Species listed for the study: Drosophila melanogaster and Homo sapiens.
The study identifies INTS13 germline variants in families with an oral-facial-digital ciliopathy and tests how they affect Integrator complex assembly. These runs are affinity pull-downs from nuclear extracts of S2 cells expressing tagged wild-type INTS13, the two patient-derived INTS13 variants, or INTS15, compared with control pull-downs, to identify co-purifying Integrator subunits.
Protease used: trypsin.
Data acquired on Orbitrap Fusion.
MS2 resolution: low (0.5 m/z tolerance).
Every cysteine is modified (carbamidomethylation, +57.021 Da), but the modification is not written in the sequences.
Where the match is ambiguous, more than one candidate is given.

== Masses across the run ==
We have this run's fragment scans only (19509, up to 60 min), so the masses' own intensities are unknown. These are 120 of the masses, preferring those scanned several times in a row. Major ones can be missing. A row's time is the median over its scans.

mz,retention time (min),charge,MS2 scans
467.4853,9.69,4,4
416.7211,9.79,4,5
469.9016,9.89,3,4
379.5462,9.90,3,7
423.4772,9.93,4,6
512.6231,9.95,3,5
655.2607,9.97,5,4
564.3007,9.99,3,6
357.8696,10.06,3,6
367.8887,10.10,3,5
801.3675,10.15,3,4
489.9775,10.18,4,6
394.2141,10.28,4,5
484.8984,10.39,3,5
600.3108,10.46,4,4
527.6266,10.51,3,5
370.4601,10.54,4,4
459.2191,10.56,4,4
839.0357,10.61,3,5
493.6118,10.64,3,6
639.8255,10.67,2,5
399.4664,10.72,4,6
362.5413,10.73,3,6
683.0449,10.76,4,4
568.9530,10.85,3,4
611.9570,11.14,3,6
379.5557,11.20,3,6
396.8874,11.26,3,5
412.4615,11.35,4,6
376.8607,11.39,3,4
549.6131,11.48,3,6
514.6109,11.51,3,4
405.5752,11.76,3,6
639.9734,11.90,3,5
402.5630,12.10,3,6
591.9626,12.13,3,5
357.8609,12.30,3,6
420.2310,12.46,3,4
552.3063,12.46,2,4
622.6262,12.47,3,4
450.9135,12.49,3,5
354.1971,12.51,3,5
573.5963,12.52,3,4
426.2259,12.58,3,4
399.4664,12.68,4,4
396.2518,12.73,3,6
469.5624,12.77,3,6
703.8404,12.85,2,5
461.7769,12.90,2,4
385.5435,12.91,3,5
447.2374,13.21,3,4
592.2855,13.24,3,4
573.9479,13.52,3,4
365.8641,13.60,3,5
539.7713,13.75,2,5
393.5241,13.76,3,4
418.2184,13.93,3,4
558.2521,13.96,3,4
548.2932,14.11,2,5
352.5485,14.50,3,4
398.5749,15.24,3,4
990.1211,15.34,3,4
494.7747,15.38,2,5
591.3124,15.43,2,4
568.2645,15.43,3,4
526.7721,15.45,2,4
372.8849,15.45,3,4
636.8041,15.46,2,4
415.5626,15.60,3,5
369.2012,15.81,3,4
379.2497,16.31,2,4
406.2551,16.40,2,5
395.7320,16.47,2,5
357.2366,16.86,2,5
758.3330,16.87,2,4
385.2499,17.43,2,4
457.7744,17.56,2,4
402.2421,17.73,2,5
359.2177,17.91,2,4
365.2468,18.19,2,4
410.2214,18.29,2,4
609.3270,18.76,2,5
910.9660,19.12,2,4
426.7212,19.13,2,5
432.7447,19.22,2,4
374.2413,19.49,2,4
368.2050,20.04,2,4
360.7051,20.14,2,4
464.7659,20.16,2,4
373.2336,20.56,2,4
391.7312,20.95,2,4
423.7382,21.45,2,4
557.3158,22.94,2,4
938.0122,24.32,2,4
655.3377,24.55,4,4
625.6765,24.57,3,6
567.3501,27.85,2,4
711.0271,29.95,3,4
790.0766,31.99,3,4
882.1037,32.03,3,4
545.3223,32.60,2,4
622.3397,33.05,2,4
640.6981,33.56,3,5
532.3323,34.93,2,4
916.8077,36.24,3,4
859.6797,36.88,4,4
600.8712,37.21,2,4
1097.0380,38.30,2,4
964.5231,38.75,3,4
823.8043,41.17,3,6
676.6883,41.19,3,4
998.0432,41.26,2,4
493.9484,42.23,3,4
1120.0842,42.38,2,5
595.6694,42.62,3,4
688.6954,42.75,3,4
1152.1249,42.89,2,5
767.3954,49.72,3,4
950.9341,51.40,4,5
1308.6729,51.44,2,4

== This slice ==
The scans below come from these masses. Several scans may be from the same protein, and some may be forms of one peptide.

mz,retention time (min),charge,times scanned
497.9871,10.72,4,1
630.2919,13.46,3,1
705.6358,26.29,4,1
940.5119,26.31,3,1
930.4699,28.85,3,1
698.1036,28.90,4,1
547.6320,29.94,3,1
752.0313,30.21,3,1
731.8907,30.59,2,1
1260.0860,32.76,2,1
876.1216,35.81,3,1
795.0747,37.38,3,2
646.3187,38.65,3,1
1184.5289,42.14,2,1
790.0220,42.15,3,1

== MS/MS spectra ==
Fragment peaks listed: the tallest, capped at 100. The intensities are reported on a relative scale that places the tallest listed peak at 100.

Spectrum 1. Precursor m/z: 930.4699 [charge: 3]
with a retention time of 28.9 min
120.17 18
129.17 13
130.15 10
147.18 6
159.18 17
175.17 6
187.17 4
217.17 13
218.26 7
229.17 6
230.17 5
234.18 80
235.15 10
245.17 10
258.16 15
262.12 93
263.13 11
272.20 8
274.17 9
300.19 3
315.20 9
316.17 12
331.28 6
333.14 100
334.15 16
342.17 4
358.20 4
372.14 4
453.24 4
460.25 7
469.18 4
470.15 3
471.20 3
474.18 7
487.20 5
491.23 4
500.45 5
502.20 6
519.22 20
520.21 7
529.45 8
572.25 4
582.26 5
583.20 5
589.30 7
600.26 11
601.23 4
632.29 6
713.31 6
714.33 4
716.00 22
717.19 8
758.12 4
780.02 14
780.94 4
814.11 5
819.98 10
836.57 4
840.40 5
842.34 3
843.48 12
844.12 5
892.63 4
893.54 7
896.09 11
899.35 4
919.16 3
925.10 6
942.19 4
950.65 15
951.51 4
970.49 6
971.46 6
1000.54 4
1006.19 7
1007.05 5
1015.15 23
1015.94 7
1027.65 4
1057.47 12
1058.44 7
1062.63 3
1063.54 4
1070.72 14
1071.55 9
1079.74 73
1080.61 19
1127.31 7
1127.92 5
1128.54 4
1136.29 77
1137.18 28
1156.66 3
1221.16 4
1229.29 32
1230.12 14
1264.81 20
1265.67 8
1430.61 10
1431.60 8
Proposed peptide: NFAWIEENNIKPFEGPWKEELAK (almost certain)
Fragment ions: 120.17 [Imm-F]; 129.17 [y1-H2O]; 147.18 [y1]; 159.18 [Imm-W]; 234.18 [a2]; 245.17 [b2-NH3]; 262.12 [b2]; 315.20 [b3-H2O]; 316.17 [b3-NH3]; 331.28 [y3]; 333.14 [b3]; 460.25 [y4]; 502.20 [b4-NH3]; 519.22 [b4]; 520.21 [b4+i]; 572.25 [y5-NH3]; 589.30 [y5]; 632.29 [b5]; 716.00 [y12^2]; 780.02 [y13^2]; 819.98 [y20^3]; 836.57 [y14^2]; 843.48 [y21^3]; 893.54 [y15^2]; 950.65 [y16^2]; 1000.54 [y8]; 1015.15 [y17^2]; 1057.47 [y9]; 1058.44 [y9+i]; 1070.72 [y18-H2O^2]; 1079.74 [y18^2]; 1136.29 [y19^2]; 1229.29 [y20^2]; 1264.81 [y21^2]; 1430.61 [y12]; 1431.60 [y12+i]

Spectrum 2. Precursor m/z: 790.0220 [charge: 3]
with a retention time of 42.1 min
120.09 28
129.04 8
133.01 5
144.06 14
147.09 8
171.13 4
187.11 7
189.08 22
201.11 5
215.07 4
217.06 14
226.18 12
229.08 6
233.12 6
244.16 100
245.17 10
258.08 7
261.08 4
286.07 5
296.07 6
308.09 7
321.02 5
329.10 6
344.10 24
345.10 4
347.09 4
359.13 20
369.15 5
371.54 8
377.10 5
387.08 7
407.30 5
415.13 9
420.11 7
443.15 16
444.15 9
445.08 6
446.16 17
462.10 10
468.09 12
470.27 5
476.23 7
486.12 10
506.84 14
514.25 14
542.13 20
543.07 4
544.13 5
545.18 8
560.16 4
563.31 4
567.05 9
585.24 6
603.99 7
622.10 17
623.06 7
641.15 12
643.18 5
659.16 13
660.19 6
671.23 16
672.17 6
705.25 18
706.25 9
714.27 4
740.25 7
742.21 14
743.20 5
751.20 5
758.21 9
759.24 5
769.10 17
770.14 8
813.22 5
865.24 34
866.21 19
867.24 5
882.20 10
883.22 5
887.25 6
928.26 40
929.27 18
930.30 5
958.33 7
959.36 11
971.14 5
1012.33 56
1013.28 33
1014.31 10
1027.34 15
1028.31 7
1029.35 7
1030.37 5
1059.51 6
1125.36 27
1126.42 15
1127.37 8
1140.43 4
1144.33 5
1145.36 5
Proposed peptide: DTPMDVVEAADVIFCCVSDPK (almost certain)
Fragment ions: 120.09 [Imm-F]; 129.04 [y1-H2O]; 147.09 [y1]; 189.08 [a2]; 217.06 [b2]; 226.18 [y2-H2O]; 244.16 [y2]; 286.07 [a3]; 296.07 [b3-H2O]; 359.13 [y3]; 446.16 [y4]; 542.13 [b5-H2O]; 543.07 [b5-H2O+i]; 545.18 [y5]; 560.16 [b5]; 622.10 [b12^2]; 641.15 [b6-H2O]; 659.16 [b6]; 660.19 [b6+i]; 705.25 [y6]; 706.25 [y6+i]; 740.25 [b7-H2O]; 758.21 [b7]; 759.24 [b7+i]; 865.24 [y7]; 866.21 [y7+i]; 887.25 [b8]; 958.33 [b9]; 1012.33 [y8]; 1013.28 [y8+i]; 1029.35 [b10]; 1030.37 [b10+i]; 1125.36 [y9]; 1144.33 [b11]; 1145.36 [b11+i]

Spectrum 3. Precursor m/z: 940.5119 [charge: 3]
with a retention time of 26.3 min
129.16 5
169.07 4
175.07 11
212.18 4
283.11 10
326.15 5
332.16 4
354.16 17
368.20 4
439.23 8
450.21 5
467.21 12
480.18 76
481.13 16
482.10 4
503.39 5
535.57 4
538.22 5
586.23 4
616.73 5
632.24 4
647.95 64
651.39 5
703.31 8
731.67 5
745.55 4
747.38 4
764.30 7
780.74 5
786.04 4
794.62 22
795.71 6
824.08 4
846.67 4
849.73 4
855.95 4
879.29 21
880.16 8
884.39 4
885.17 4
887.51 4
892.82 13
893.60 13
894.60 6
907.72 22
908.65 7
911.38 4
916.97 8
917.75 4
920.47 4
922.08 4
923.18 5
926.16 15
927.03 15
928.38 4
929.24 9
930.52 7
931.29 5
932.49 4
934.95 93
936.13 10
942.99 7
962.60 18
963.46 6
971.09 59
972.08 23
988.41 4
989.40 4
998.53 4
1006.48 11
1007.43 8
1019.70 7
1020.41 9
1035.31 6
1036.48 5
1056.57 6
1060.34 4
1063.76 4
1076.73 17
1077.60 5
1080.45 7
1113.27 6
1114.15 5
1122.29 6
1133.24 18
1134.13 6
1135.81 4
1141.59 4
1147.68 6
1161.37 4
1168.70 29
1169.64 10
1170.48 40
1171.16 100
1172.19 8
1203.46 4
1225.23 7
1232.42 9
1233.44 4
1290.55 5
Proposed peptide: APNAIALLDRPVVTRPEAQVIDMSSR (almost certain)
Fragment ions: 169.07 [b2]; 175.07 [y1]; 283.11 [b3]; 332.16 [y3-NH3]; 354.16 [b4]; 439.23 [a5]; 450.21 [b5-NH3]; 467.21 [b5]; 480.18 [y4]; 481.13 [y4+i]; 538.22 [b6]; 647.95 [y17^3]; 651.39 [b7]; 747.38 [b8-NH3]; 794.62 [b15^2]; 892.82 [y16^2]; 907.72 [b17^2]; 916.97 [y25^3]; 942.99 [b18^2]; 971.09 [y17^2]; 988.41 [y9-H2O]; 1006.48 [y9]; 1007.43 [y9+i]; 1056.57 [b20^2]; 1113.27 [b21^2]; 1141.59 [y20^2]; 1170.48 [b22^2]; 1232.42 [y11]; 1233.44 [y11+i]

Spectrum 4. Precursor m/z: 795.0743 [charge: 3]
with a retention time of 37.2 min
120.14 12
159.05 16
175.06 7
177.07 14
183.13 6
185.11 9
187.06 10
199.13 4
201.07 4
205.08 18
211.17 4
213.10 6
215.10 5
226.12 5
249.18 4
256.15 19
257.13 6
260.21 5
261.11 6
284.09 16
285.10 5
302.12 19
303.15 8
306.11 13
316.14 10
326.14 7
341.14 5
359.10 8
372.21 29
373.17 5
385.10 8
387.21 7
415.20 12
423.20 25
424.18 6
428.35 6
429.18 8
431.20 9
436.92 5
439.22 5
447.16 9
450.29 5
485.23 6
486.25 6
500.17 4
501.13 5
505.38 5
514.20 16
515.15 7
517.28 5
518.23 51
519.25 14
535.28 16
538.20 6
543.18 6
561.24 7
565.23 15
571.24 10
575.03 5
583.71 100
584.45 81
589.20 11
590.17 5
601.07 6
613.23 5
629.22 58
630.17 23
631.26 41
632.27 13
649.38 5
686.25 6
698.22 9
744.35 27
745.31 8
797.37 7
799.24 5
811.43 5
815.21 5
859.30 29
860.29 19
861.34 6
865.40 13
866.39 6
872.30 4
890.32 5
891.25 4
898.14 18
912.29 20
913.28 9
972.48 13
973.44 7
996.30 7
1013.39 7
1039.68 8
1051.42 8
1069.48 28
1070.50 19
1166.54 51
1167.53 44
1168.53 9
Proposed peptide: GFTPWPGM[Oxidation]IVDPPLDLLSQQR (almost certain)
Fragment ions: 120.14 [Imm-F]; 159.05 [Imm-W]; 175.06 [y1]; 177.07 [a2]; 187.06 [b2-H2O]; 205.08 [b2]; 303.15 [y2]; 306.11 [b3]; 316.14 [y5^2]; 385.10 [b4-H2O]; 431.20 [y3]; 500.17 [y4-H2O]; 501.13 [y4-NH3]; 518.23 [y4]; 519.25 [y4+i]; 535.28 [y9^2]; 561.24 [a5]; 571.24 [b5-H2O]; 583.71 [y10^2]; 589.20 [b5]; 590.17 [b5+i]; 613.23 [y5-H2O]; 631.26 [y5]; 632.27 [y5+i]; 686.25 [b6]; 744.35 [y6]; 745.31 [y6+i]; 859.30 [y7]; 860.29 [y7+i]; 872.30 [b8-H2O]; 890.32 [b8]; 898.14 [y16^2]; 972.48 [y8]; 973.44 [y8+i]; 1039.68 [y18^2]; 1069.48 [y9]; 1070.50 [y9+i]; 1166.54 [y10]; 1167.53 [y10+i]

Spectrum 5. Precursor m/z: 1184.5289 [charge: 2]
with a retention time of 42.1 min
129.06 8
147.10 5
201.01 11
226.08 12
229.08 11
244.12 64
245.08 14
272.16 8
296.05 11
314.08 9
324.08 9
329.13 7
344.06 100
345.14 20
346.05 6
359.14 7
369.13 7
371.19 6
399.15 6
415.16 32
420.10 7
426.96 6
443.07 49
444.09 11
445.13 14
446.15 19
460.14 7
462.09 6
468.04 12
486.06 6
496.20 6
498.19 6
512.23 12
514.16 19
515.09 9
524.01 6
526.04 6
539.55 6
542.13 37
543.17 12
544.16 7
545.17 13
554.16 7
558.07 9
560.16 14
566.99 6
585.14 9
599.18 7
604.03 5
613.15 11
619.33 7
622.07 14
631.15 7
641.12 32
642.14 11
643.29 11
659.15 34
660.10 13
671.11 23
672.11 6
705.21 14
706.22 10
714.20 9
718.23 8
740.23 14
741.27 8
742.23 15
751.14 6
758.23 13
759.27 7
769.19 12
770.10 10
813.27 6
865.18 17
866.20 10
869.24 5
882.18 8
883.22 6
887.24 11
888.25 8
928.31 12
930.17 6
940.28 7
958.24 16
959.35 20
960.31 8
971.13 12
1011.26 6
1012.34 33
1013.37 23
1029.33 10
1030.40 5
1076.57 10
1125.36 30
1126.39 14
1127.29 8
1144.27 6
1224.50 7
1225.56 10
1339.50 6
Same neutral mass as scan 2, at another charge and at about the same time. The peaks in common include that scan's y2, y3, y4, y5, y6, y7, y8 and y9.
Proposed peptide: DTPMDVVEAADVIFCCVSDPK (almost certain)
Fragment ions: 129.06 [y1-H2O]; 147.10 [y1]; 226.08 [y2-H2O]; 244.12 [y2]; 296.05 [b3-H2O]; 314.08 [b3]; 359.14 [y3]; 426.96 [b4-H2O]; 445.13 [b4]; 446.15 [y4]; 542.13 [b5-H2O]; 543.17 [b5-H2O+i]; 545.17 [y5]; 560.16 [b5]; 631.15 [a6]; 641.12 [b6-H2O]; 642.14 [b6-H2O+i]; 659.15 [b6]; 660.10 [b6+i]; 705.21 [y6]; 740.23 [b7-H2O]; 758.23 [b7]; 759.27 [b7+i]; 865.18 [y7]; 866.20 [y7+i]; 869.24 [b8-H2O]; 887.24 [b8]; 940.28 [b9-H2O]; 958.24 [b9]; 1011.26 [b10-H2O]; 1012.34 [y8]; 1013.37 [y8+i]; 1029.33 [b10]; 1030.40 [b10+i]; 1076.57 [y19^2]; 1125.36 [y9]; 1144.27 [b11]; 1224.50 [y10]; 1339.50 [y11]

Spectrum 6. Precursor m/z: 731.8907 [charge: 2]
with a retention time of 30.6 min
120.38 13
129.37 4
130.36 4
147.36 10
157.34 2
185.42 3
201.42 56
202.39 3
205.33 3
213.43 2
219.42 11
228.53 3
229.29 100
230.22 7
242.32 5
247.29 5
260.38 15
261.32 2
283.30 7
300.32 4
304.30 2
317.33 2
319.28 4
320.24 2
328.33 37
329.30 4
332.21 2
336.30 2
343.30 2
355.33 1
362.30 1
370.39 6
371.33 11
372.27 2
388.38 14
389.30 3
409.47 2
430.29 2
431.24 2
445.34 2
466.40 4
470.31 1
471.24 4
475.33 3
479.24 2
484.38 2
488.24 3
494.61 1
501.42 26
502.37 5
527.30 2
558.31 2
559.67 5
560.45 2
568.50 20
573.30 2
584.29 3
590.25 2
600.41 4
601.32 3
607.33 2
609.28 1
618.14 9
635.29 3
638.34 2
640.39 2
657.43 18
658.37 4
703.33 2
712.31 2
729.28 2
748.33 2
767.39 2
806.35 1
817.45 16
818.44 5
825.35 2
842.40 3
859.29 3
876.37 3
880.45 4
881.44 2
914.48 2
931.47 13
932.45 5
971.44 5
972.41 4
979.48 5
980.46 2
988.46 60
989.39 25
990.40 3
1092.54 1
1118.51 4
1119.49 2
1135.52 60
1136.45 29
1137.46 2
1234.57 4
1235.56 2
Proposed peptide: DLVFGNCGVLQLK (almost certain)
Fragment ions: 120.38 [Imm-F]; 147.36 [y1]; 201.42 [a2]; 229.29 [b2]; 242.32 [y2-H2O]; 260.38 [y2]; 300.32 [a3]; 328.33 [b3]; 370.39 [y3-H2O]; 371.33 [y3-NH3]; 372.27 [y3-NH3+i]; 388.38 [y3]; 389.30 [y3+i]; 409.47 [y7^2]; 466.40 [y8^2]; 475.33 [b4]; 484.38 [y4-NH3]; 501.42 [y4]; 502.37 [y4+i]; 568.50 [y10^2]; 600.41 [y5]; 618.14 [y11^2]; 657.43 [y6]; 658.37 [y6+i]; 817.45 [y7]; 818.44 [y7+i]; 931.47 [y8]; 932.45 [y8+i]; 988.46 [y9]; 989.39 [y9+i]; 1135.52 [y10]; 1136.45 [y10+i]

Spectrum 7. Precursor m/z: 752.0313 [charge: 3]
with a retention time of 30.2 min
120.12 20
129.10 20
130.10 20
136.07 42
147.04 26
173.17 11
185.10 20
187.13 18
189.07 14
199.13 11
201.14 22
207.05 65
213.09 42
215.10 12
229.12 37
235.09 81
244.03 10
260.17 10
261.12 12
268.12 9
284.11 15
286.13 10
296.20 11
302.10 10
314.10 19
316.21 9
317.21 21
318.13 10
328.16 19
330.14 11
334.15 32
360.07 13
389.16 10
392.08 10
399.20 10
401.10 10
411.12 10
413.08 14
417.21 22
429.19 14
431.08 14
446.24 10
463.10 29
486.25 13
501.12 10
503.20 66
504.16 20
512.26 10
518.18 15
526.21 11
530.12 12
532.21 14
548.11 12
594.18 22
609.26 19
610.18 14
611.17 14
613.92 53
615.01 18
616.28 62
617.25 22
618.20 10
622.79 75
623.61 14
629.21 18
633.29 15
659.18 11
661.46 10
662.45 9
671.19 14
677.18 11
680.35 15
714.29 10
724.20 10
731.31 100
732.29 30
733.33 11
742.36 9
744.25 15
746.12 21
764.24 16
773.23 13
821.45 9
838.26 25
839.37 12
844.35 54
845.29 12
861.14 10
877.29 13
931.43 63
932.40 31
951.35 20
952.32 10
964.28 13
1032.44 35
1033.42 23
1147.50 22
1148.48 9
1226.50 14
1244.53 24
Proposed peptide: AYVEMSTIDPDTSLDIGEGIK (almost certain)
Fragment ions: 136.07 [Imm-Y]; 147.04 [y1]; 207.05 [a2]; 235.09 [b2]; 260.17 [y2]; 317.21 [y3]; 334.15 [b3]; 429.19 [y4-NH3]; 446.24 [y4]; 463.10 [b4]; 503.20 [y5]; 504.16 [y5+i]; 594.18 [b5]; 613.92 [y12-H2O^2]; 616.28 [y6]; 617.25 [y6+i]; 622.79 [y12^2]; 680.35 [y13^2]; 714.29 [y7-NH3]; 731.31 [y7]; 732.29 [y7+i]; 746.12 [precursor-H2O^3]; 764.24 [b7-H2O]; 844.35 [y8]; 845.29 [y8+i]; 877.29 [b8-H2O]; 931.43 [y9]; 932.40 [y9+i]; 1032.44 [y10]; 1033.42 [y10+i]; 1147.50 [y11]; 1148.48 [y11+i]; 1244.53 [y12]

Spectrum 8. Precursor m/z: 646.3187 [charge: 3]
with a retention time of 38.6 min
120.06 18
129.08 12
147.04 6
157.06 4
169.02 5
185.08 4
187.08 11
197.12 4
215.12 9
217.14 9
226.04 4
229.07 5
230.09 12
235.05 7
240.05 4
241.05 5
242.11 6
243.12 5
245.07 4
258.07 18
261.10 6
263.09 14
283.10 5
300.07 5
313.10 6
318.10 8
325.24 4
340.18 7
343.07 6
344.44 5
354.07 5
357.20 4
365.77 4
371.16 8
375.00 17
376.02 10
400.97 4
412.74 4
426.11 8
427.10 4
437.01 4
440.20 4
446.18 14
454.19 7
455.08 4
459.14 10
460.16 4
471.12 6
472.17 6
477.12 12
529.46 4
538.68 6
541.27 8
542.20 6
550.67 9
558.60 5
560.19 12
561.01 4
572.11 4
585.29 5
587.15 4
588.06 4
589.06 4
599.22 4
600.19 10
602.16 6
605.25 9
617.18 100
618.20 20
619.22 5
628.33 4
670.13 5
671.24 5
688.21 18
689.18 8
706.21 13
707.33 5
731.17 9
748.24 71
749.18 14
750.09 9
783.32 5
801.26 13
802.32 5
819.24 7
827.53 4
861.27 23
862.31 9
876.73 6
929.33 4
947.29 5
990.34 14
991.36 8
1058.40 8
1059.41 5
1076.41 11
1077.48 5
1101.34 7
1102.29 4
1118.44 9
Proposed peptide: FDLTQTIQELMGNAGGNK (almost certain)
Fragment ions: 120.06 [Imm-F]; 129.08 [y1-H2O]; 147.04 [y1]; 235.05 [a2]; 261.10 [y2]; 263.09 [b2]; 318.10 [y3]; 375.00 [y4]; 446.18 [y5]; 459.14 [b4-H2O]; 477.12 [b4]; 538.68 [b9^2]; 550.67 [y11-H2O^2]; 560.19 [y6]; 561.01 [y6+i]; 587.15 [b5-H2O]; 599.22 [y7-H2O]; 600.19 [y7-NH3]; 605.25 [b5]; 617.18 [y7]; 618.20 [y7+i]; 688.21 [b6-H2O]; 706.21 [b6]; 707.33 [b6+i]; 731.17 [y8-NH3 or y14^2]; 748.24 [y8]; 749.18 [y8+i]; 801.26 [b7-H2O or b15-H2O^2]; 819.24 [b7]; 861.27 [y9]; 862.31 [y9+i]; 929.33 [b8-H2O]; 947.29 [b8]; 990.34 [y10]; 991.36 [y10+i]; 1058.40 [b9-H2O]; 1076.41 [b9]; 1077.48 [b9+i]; 1118.44 [y11]

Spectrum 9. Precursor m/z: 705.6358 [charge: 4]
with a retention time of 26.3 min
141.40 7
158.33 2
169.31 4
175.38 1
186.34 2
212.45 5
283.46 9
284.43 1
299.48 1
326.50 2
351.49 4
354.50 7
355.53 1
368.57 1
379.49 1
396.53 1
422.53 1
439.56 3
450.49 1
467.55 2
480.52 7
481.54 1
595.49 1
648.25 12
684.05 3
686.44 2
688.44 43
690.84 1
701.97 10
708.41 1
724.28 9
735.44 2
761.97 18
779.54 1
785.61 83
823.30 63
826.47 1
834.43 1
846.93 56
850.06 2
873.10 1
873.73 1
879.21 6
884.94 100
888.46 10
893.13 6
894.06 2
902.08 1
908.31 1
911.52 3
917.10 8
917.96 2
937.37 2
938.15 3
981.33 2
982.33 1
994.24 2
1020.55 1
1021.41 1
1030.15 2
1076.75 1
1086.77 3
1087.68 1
Same neutral mass as scan 3, in a different charge state and at about the same time. Shared peaks include scan 3's b2, b3, b4, b5, y4, y16^2 and y25^3.
Proposed peptide: APNAIALLDRPVVTRPEAQVIDMSSR (highly likely)
Fragment ions: 141.40 [a2]; 169.31 [b2]; 283.46 [b3]; 354.50 [b4]; 355.53 [b4+i]; 439.56 [a5]; 467.55 [b5]; 480.52 [y4]; 481.54 [y4+i]; 846.93 [y23^3]; 884.94 [y24^3]; 893.13 [y16^2]; 917.10 [y25^3]

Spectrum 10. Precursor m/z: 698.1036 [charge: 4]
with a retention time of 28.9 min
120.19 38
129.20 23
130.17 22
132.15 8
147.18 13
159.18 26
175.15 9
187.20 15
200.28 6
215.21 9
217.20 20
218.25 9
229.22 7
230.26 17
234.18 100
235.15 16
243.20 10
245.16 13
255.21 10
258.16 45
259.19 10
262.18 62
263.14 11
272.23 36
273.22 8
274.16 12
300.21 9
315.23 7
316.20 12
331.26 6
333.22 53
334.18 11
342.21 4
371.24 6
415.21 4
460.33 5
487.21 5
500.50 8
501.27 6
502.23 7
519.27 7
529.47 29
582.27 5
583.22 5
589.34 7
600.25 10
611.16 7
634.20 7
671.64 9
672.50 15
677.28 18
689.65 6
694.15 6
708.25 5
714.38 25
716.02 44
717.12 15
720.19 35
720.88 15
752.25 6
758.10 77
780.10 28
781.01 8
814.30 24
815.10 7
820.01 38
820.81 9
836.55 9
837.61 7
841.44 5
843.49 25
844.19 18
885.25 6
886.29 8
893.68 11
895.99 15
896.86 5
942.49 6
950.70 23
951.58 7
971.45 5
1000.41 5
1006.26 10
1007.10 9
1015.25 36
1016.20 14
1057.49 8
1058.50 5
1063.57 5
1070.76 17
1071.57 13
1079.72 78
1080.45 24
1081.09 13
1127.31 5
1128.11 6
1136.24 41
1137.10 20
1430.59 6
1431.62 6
The same neutral mass as scan 1, in a different charge state and at about the same time. Shared peaks include scan 1's y14^2, y15^2, y16^2, y17^2, y18^2, y19^2, y20^3 and y21^3.
Proposed peptide: NFAWIEENNIKPFEGPWKEELAK (almost certain)
Fragment ions: 120.19 [Imm-F]; 129.20 [y1-H2O]; 147.18 [y1]; 159.18 [Imm-W]; 234.18 [a2]; 245.16 [b2-NH3]; 262.18 [b2]; 315.23 [b3-H2O]; 316.20 [b3-NH3]; 331.26 [y3]; 333.22 [b3]; 460.33 [y4]; 502.23 [b4-NH3]; 519.27 [b4]; 529.47 [y9^2]; 589.34 [y5]; 634.20 [y16^3]; 677.28 [y17^3]; 716.02 [y12^2]; 720.19 [y18^3 or b12-H2O^2]; 758.10 [y19^3]; 780.10 [y13^2]; 820.01 [y20^3]; 836.55 [y14^2]; 843.49 [y21^3]; 893.68 [y15^2]; 950.70 [y16^2]; 1000.41 [y8]; 1006.26 [y17-H2O^2]; 1015.25 [y17^2]; 1057.49 [y9]; 1058.50 [y9+i]; 1070.76 [y18-H2O^2]; 1079.72 [y18^2]; 1136.24 [y19^2]; 1430.59 [y12]; 1431.62 [y12+i]

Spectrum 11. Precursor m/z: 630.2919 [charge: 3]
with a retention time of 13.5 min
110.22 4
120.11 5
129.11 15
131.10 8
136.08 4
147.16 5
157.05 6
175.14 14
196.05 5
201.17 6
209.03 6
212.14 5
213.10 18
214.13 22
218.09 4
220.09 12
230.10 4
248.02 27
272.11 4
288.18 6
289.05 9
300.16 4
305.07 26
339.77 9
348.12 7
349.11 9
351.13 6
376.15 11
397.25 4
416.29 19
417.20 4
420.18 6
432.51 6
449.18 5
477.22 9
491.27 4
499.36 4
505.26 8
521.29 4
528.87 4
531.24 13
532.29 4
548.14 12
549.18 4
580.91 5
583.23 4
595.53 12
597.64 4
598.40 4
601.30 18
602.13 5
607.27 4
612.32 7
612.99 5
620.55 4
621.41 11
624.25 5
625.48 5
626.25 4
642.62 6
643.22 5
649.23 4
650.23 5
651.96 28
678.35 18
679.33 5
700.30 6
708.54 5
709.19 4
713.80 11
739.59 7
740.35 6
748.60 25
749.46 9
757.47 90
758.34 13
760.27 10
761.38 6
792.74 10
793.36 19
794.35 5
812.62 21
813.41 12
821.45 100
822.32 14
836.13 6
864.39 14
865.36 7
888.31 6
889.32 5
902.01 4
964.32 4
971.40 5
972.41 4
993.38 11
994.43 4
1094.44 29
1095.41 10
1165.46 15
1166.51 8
Proposed peptide: SCGAPNHATEADFDKIR (almost certain)
Fragment ions: 120.11 [Imm-F]; 157.05 [y1-H2O]; 175.14 [y1]; 220.09 [a2]; 248.02 [b2]; 288.18 [y2]; 305.07 [b3]; 339.77 [y5^2]; 376.15 [b4]; 416.29 [y3]; 417.20 [y3+i]; 531.24 [y4]; 532.29 [y4+i]; 583.23 [y10^2]; 601.30 [y16^3]; 651.96 [y11^2]; 678.35 [y5]; 679.33 [y5+i]; 757.47 [y13^2]; 793.36 [y6]; 794.35 [y6+i]; 821.45 [y15^2]; 864.39 [y7]; 865.36 [y7+i]; 993.38 [y8]; 994.43 [y8+i]; 1094.44 [y9]; 1095.41 [y9+i]; 1165.46 [y10]; 1166.51 [y10+i]

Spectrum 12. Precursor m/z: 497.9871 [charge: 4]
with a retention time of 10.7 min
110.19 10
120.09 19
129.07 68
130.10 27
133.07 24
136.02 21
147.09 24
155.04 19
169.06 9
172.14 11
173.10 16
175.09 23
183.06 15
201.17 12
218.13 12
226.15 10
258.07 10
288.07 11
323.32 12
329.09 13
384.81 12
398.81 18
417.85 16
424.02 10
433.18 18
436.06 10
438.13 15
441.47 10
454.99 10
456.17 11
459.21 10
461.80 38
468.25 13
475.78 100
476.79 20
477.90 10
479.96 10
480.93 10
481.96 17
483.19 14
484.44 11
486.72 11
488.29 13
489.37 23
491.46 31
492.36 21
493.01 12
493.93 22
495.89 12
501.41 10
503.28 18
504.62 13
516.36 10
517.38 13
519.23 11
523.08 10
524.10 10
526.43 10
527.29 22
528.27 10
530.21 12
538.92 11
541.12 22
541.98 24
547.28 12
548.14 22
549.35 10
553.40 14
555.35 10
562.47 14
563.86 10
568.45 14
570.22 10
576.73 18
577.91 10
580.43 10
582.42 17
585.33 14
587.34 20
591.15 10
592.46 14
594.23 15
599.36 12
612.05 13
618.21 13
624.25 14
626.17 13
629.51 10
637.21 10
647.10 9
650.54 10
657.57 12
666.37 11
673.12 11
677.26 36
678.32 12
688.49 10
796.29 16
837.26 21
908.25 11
Proposed peptide: NKRPGSGVPGMACEDSQAK (almost certain)
Fragment ions: 129.07 [y1-H2O]; 147.09 [y1]; 218.13 [y2]; 329.09 [y3-NH3]; 433.18 [y4]; 475.78 [b10^2]; 530.21 [y5-H2O]; 548.14 [y5]; 576.73 [b12^2]; 677.26 [y6]; 678.32 [y6+i]; 796.29 [b8 or y16^2]; 837.26 [y7]; 908.25 [y8]

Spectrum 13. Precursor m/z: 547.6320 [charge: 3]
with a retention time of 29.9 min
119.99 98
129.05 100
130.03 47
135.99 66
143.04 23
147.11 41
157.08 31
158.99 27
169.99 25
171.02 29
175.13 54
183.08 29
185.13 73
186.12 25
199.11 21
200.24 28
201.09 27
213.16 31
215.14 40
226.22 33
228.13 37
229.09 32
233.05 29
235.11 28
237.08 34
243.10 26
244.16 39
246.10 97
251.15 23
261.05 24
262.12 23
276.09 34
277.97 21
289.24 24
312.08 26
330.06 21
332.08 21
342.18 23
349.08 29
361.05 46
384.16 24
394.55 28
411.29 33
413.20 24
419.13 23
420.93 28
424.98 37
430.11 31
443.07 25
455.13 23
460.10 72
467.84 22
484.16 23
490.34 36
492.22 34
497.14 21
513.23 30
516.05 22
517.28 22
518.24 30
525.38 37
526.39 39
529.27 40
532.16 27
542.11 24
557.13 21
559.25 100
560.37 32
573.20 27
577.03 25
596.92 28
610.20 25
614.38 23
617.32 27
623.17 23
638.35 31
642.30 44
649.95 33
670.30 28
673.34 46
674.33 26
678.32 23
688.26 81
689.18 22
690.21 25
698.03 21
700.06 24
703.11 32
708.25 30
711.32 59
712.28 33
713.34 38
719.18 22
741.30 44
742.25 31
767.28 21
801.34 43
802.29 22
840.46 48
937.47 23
Proposed peptide: VIENADVVLEVVDAR (almost certain)
Fragment ions: 157.08 [y1-H2O]; 175.13 [y1]; 185.13 [a2]; 213.16 [b2]; 246.10 [y2]; 342.18 [b3]; 361.05 [y3]; 420.93 [b8^2]; 460.10 [y4]; 559.25 [y5]; 560.37 [y5+i]; 642.30 [b6]; 670.30 [y6-H2O]; 688.26 [y6]; 689.18 [y6+i]; 741.30 [b7]; 801.34 [y7]; 802.29 [y7+i]; 840.46 [b8]

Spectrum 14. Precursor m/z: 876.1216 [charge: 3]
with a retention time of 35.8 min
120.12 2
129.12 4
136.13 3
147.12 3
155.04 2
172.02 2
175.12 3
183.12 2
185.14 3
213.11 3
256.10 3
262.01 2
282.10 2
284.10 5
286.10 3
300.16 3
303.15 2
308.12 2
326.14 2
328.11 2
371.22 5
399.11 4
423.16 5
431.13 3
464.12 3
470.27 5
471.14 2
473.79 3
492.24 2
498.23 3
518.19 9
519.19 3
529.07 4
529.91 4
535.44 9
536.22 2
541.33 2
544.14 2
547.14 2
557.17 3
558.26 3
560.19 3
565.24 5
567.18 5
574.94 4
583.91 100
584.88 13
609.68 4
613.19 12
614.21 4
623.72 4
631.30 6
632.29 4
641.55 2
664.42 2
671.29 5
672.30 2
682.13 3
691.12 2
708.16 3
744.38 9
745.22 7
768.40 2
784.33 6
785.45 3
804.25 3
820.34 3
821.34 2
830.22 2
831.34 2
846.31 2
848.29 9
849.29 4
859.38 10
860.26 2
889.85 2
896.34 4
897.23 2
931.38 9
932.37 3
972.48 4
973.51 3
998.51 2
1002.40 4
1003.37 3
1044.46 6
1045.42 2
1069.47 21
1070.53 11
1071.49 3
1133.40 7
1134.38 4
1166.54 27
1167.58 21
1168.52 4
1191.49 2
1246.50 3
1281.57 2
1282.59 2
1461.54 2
Compared with scan 4, the neutral mass is about 243.14 Da heavier. Recurring here: scan 4's y5, y6, y7, y8, y9, y9^2, y10 and y10^2. Moved by the same mass: that scan's b8 to 1133.40 (b10 here).
Proposed peptide: MKGFTPWPGMIVDPPLDLLSQQR (almost certain)
Fragment ions: 175.12 [y1]; 286.10 [y2-NH3]; 303.15 [y2]; 431.13 [y3]; 464.12 [b4]; 518.19 [y4]; 519.19 [y4+i]; 535.44 [y9^2]; 565.24 [b5]; 567.18 [b10^2]; 583.91 [y10^2]; 613.19 [y5-H2O]; 623.72 [b11^2]; 631.30 [y5]; 744.38 [y6]; 848.29 [b7]; 849.29 [b7+i]; 859.38 [y7]; 860.26 [y7+i]; 972.48 [y8]; 973.51 [y8+i]; 998.51 [b18^2]; 1002.40 [b9]; 1003.37 [b9+i]; 1069.47 [y9]; 1070.53 [y9+i]; 1133.40 [b10]; 1134.38 [b10+i]; 1166.54 [y10]; 1167.58 [y10+i]; 1246.50 [b11]; 1281.57 [y11]; 1282.59 [y11+i]

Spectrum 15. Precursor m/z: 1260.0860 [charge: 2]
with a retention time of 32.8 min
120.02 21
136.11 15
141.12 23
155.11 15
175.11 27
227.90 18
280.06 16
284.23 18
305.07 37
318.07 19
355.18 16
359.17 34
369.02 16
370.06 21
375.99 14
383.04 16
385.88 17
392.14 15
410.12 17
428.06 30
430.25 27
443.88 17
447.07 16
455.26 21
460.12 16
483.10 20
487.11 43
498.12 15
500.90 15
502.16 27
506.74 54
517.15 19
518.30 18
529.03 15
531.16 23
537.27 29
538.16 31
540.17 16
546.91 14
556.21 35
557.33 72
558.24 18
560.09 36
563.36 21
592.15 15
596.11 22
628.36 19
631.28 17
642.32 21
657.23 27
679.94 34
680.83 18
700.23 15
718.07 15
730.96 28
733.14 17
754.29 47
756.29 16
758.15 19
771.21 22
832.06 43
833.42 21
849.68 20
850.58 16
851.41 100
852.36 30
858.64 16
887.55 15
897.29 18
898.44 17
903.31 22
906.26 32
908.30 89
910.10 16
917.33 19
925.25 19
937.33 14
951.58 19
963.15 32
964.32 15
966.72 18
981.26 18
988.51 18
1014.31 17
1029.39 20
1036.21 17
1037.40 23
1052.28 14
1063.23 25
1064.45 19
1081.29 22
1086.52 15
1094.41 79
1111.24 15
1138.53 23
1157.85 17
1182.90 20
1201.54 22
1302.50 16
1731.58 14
Proposed peptide: IDEEYMSLMAELGEGPPPPSASAK (almost certain)
Fragment ions: 136.11 [Imm-Y]; 305.07 [y3]; 375.99 [y4]; 487.11 [b4]; 560.09 [y6]; 657.23 [y7]; 754.29 [y8]; 851.41 [y9]; 852.36 [y9+i]; 908.30 [y10]; 981.26 [b8]; 1037.40 [y11]; 1094.41 [y12]

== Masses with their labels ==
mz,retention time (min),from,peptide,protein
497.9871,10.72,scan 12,NKRPGSGVPGMACEDSQAK,SF1
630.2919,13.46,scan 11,SCGAPNHATEADFDKIR,Ndf
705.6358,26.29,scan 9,APNAIALLDRPVVTRPEAQVIDMSSR,Ndf
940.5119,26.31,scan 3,APNAIALLDRPVVTRPEAQVIDMSSR,Ndf
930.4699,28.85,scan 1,NFAWIEENNIKPFEGPWKEELAK,Ndf
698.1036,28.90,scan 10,NFAWIEENNIKPFEGPWKEELAK,Ndf
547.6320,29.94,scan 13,VIENADVVLEVVDAR,Ns1
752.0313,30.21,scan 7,AYVEMSTIDPDTSLDIGEGIK,Ndf
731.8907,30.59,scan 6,DLVFGNCGVLQLK,Ndf
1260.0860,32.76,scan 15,IDEEYMSLMAELGEGPPPPSASAK,SF1
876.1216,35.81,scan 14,MKGFTPWPGMIVDPPLDLLSQQR,Ndf
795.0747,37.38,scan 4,GFTPWPGM[Oxidation]IVDPPLDLLSQQR,Ndf
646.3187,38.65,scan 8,FDLTQTIQELMGNAGGNK,SF1
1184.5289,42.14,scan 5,DTPMDVVEAADVIFCCVSDPK,Ndf
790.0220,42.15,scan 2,DTPMDVVEAADVIFCCVSDPK,Ndf

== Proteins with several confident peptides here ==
- Scans 1, 2, 3, 4, 5, 6, 7, 9, 10, 11 and 14: 8 peptides of Cytokine-like nuclear factor N-PAC (Ndf, Q8T079, Drosophila melanogaster). These scans cover residues 30-52, 66-88, 119-135, 277-302, 363-383, 387-399 and 405-425 of its 602 residues.
- Scans 8, 12 and 15: 3 peptides of Branchpoint-bridging protein (SF1, Q9VEJ1, Drosophila melanogaster). These scans cover residues 223-240 and 556-598 of its 787 residues.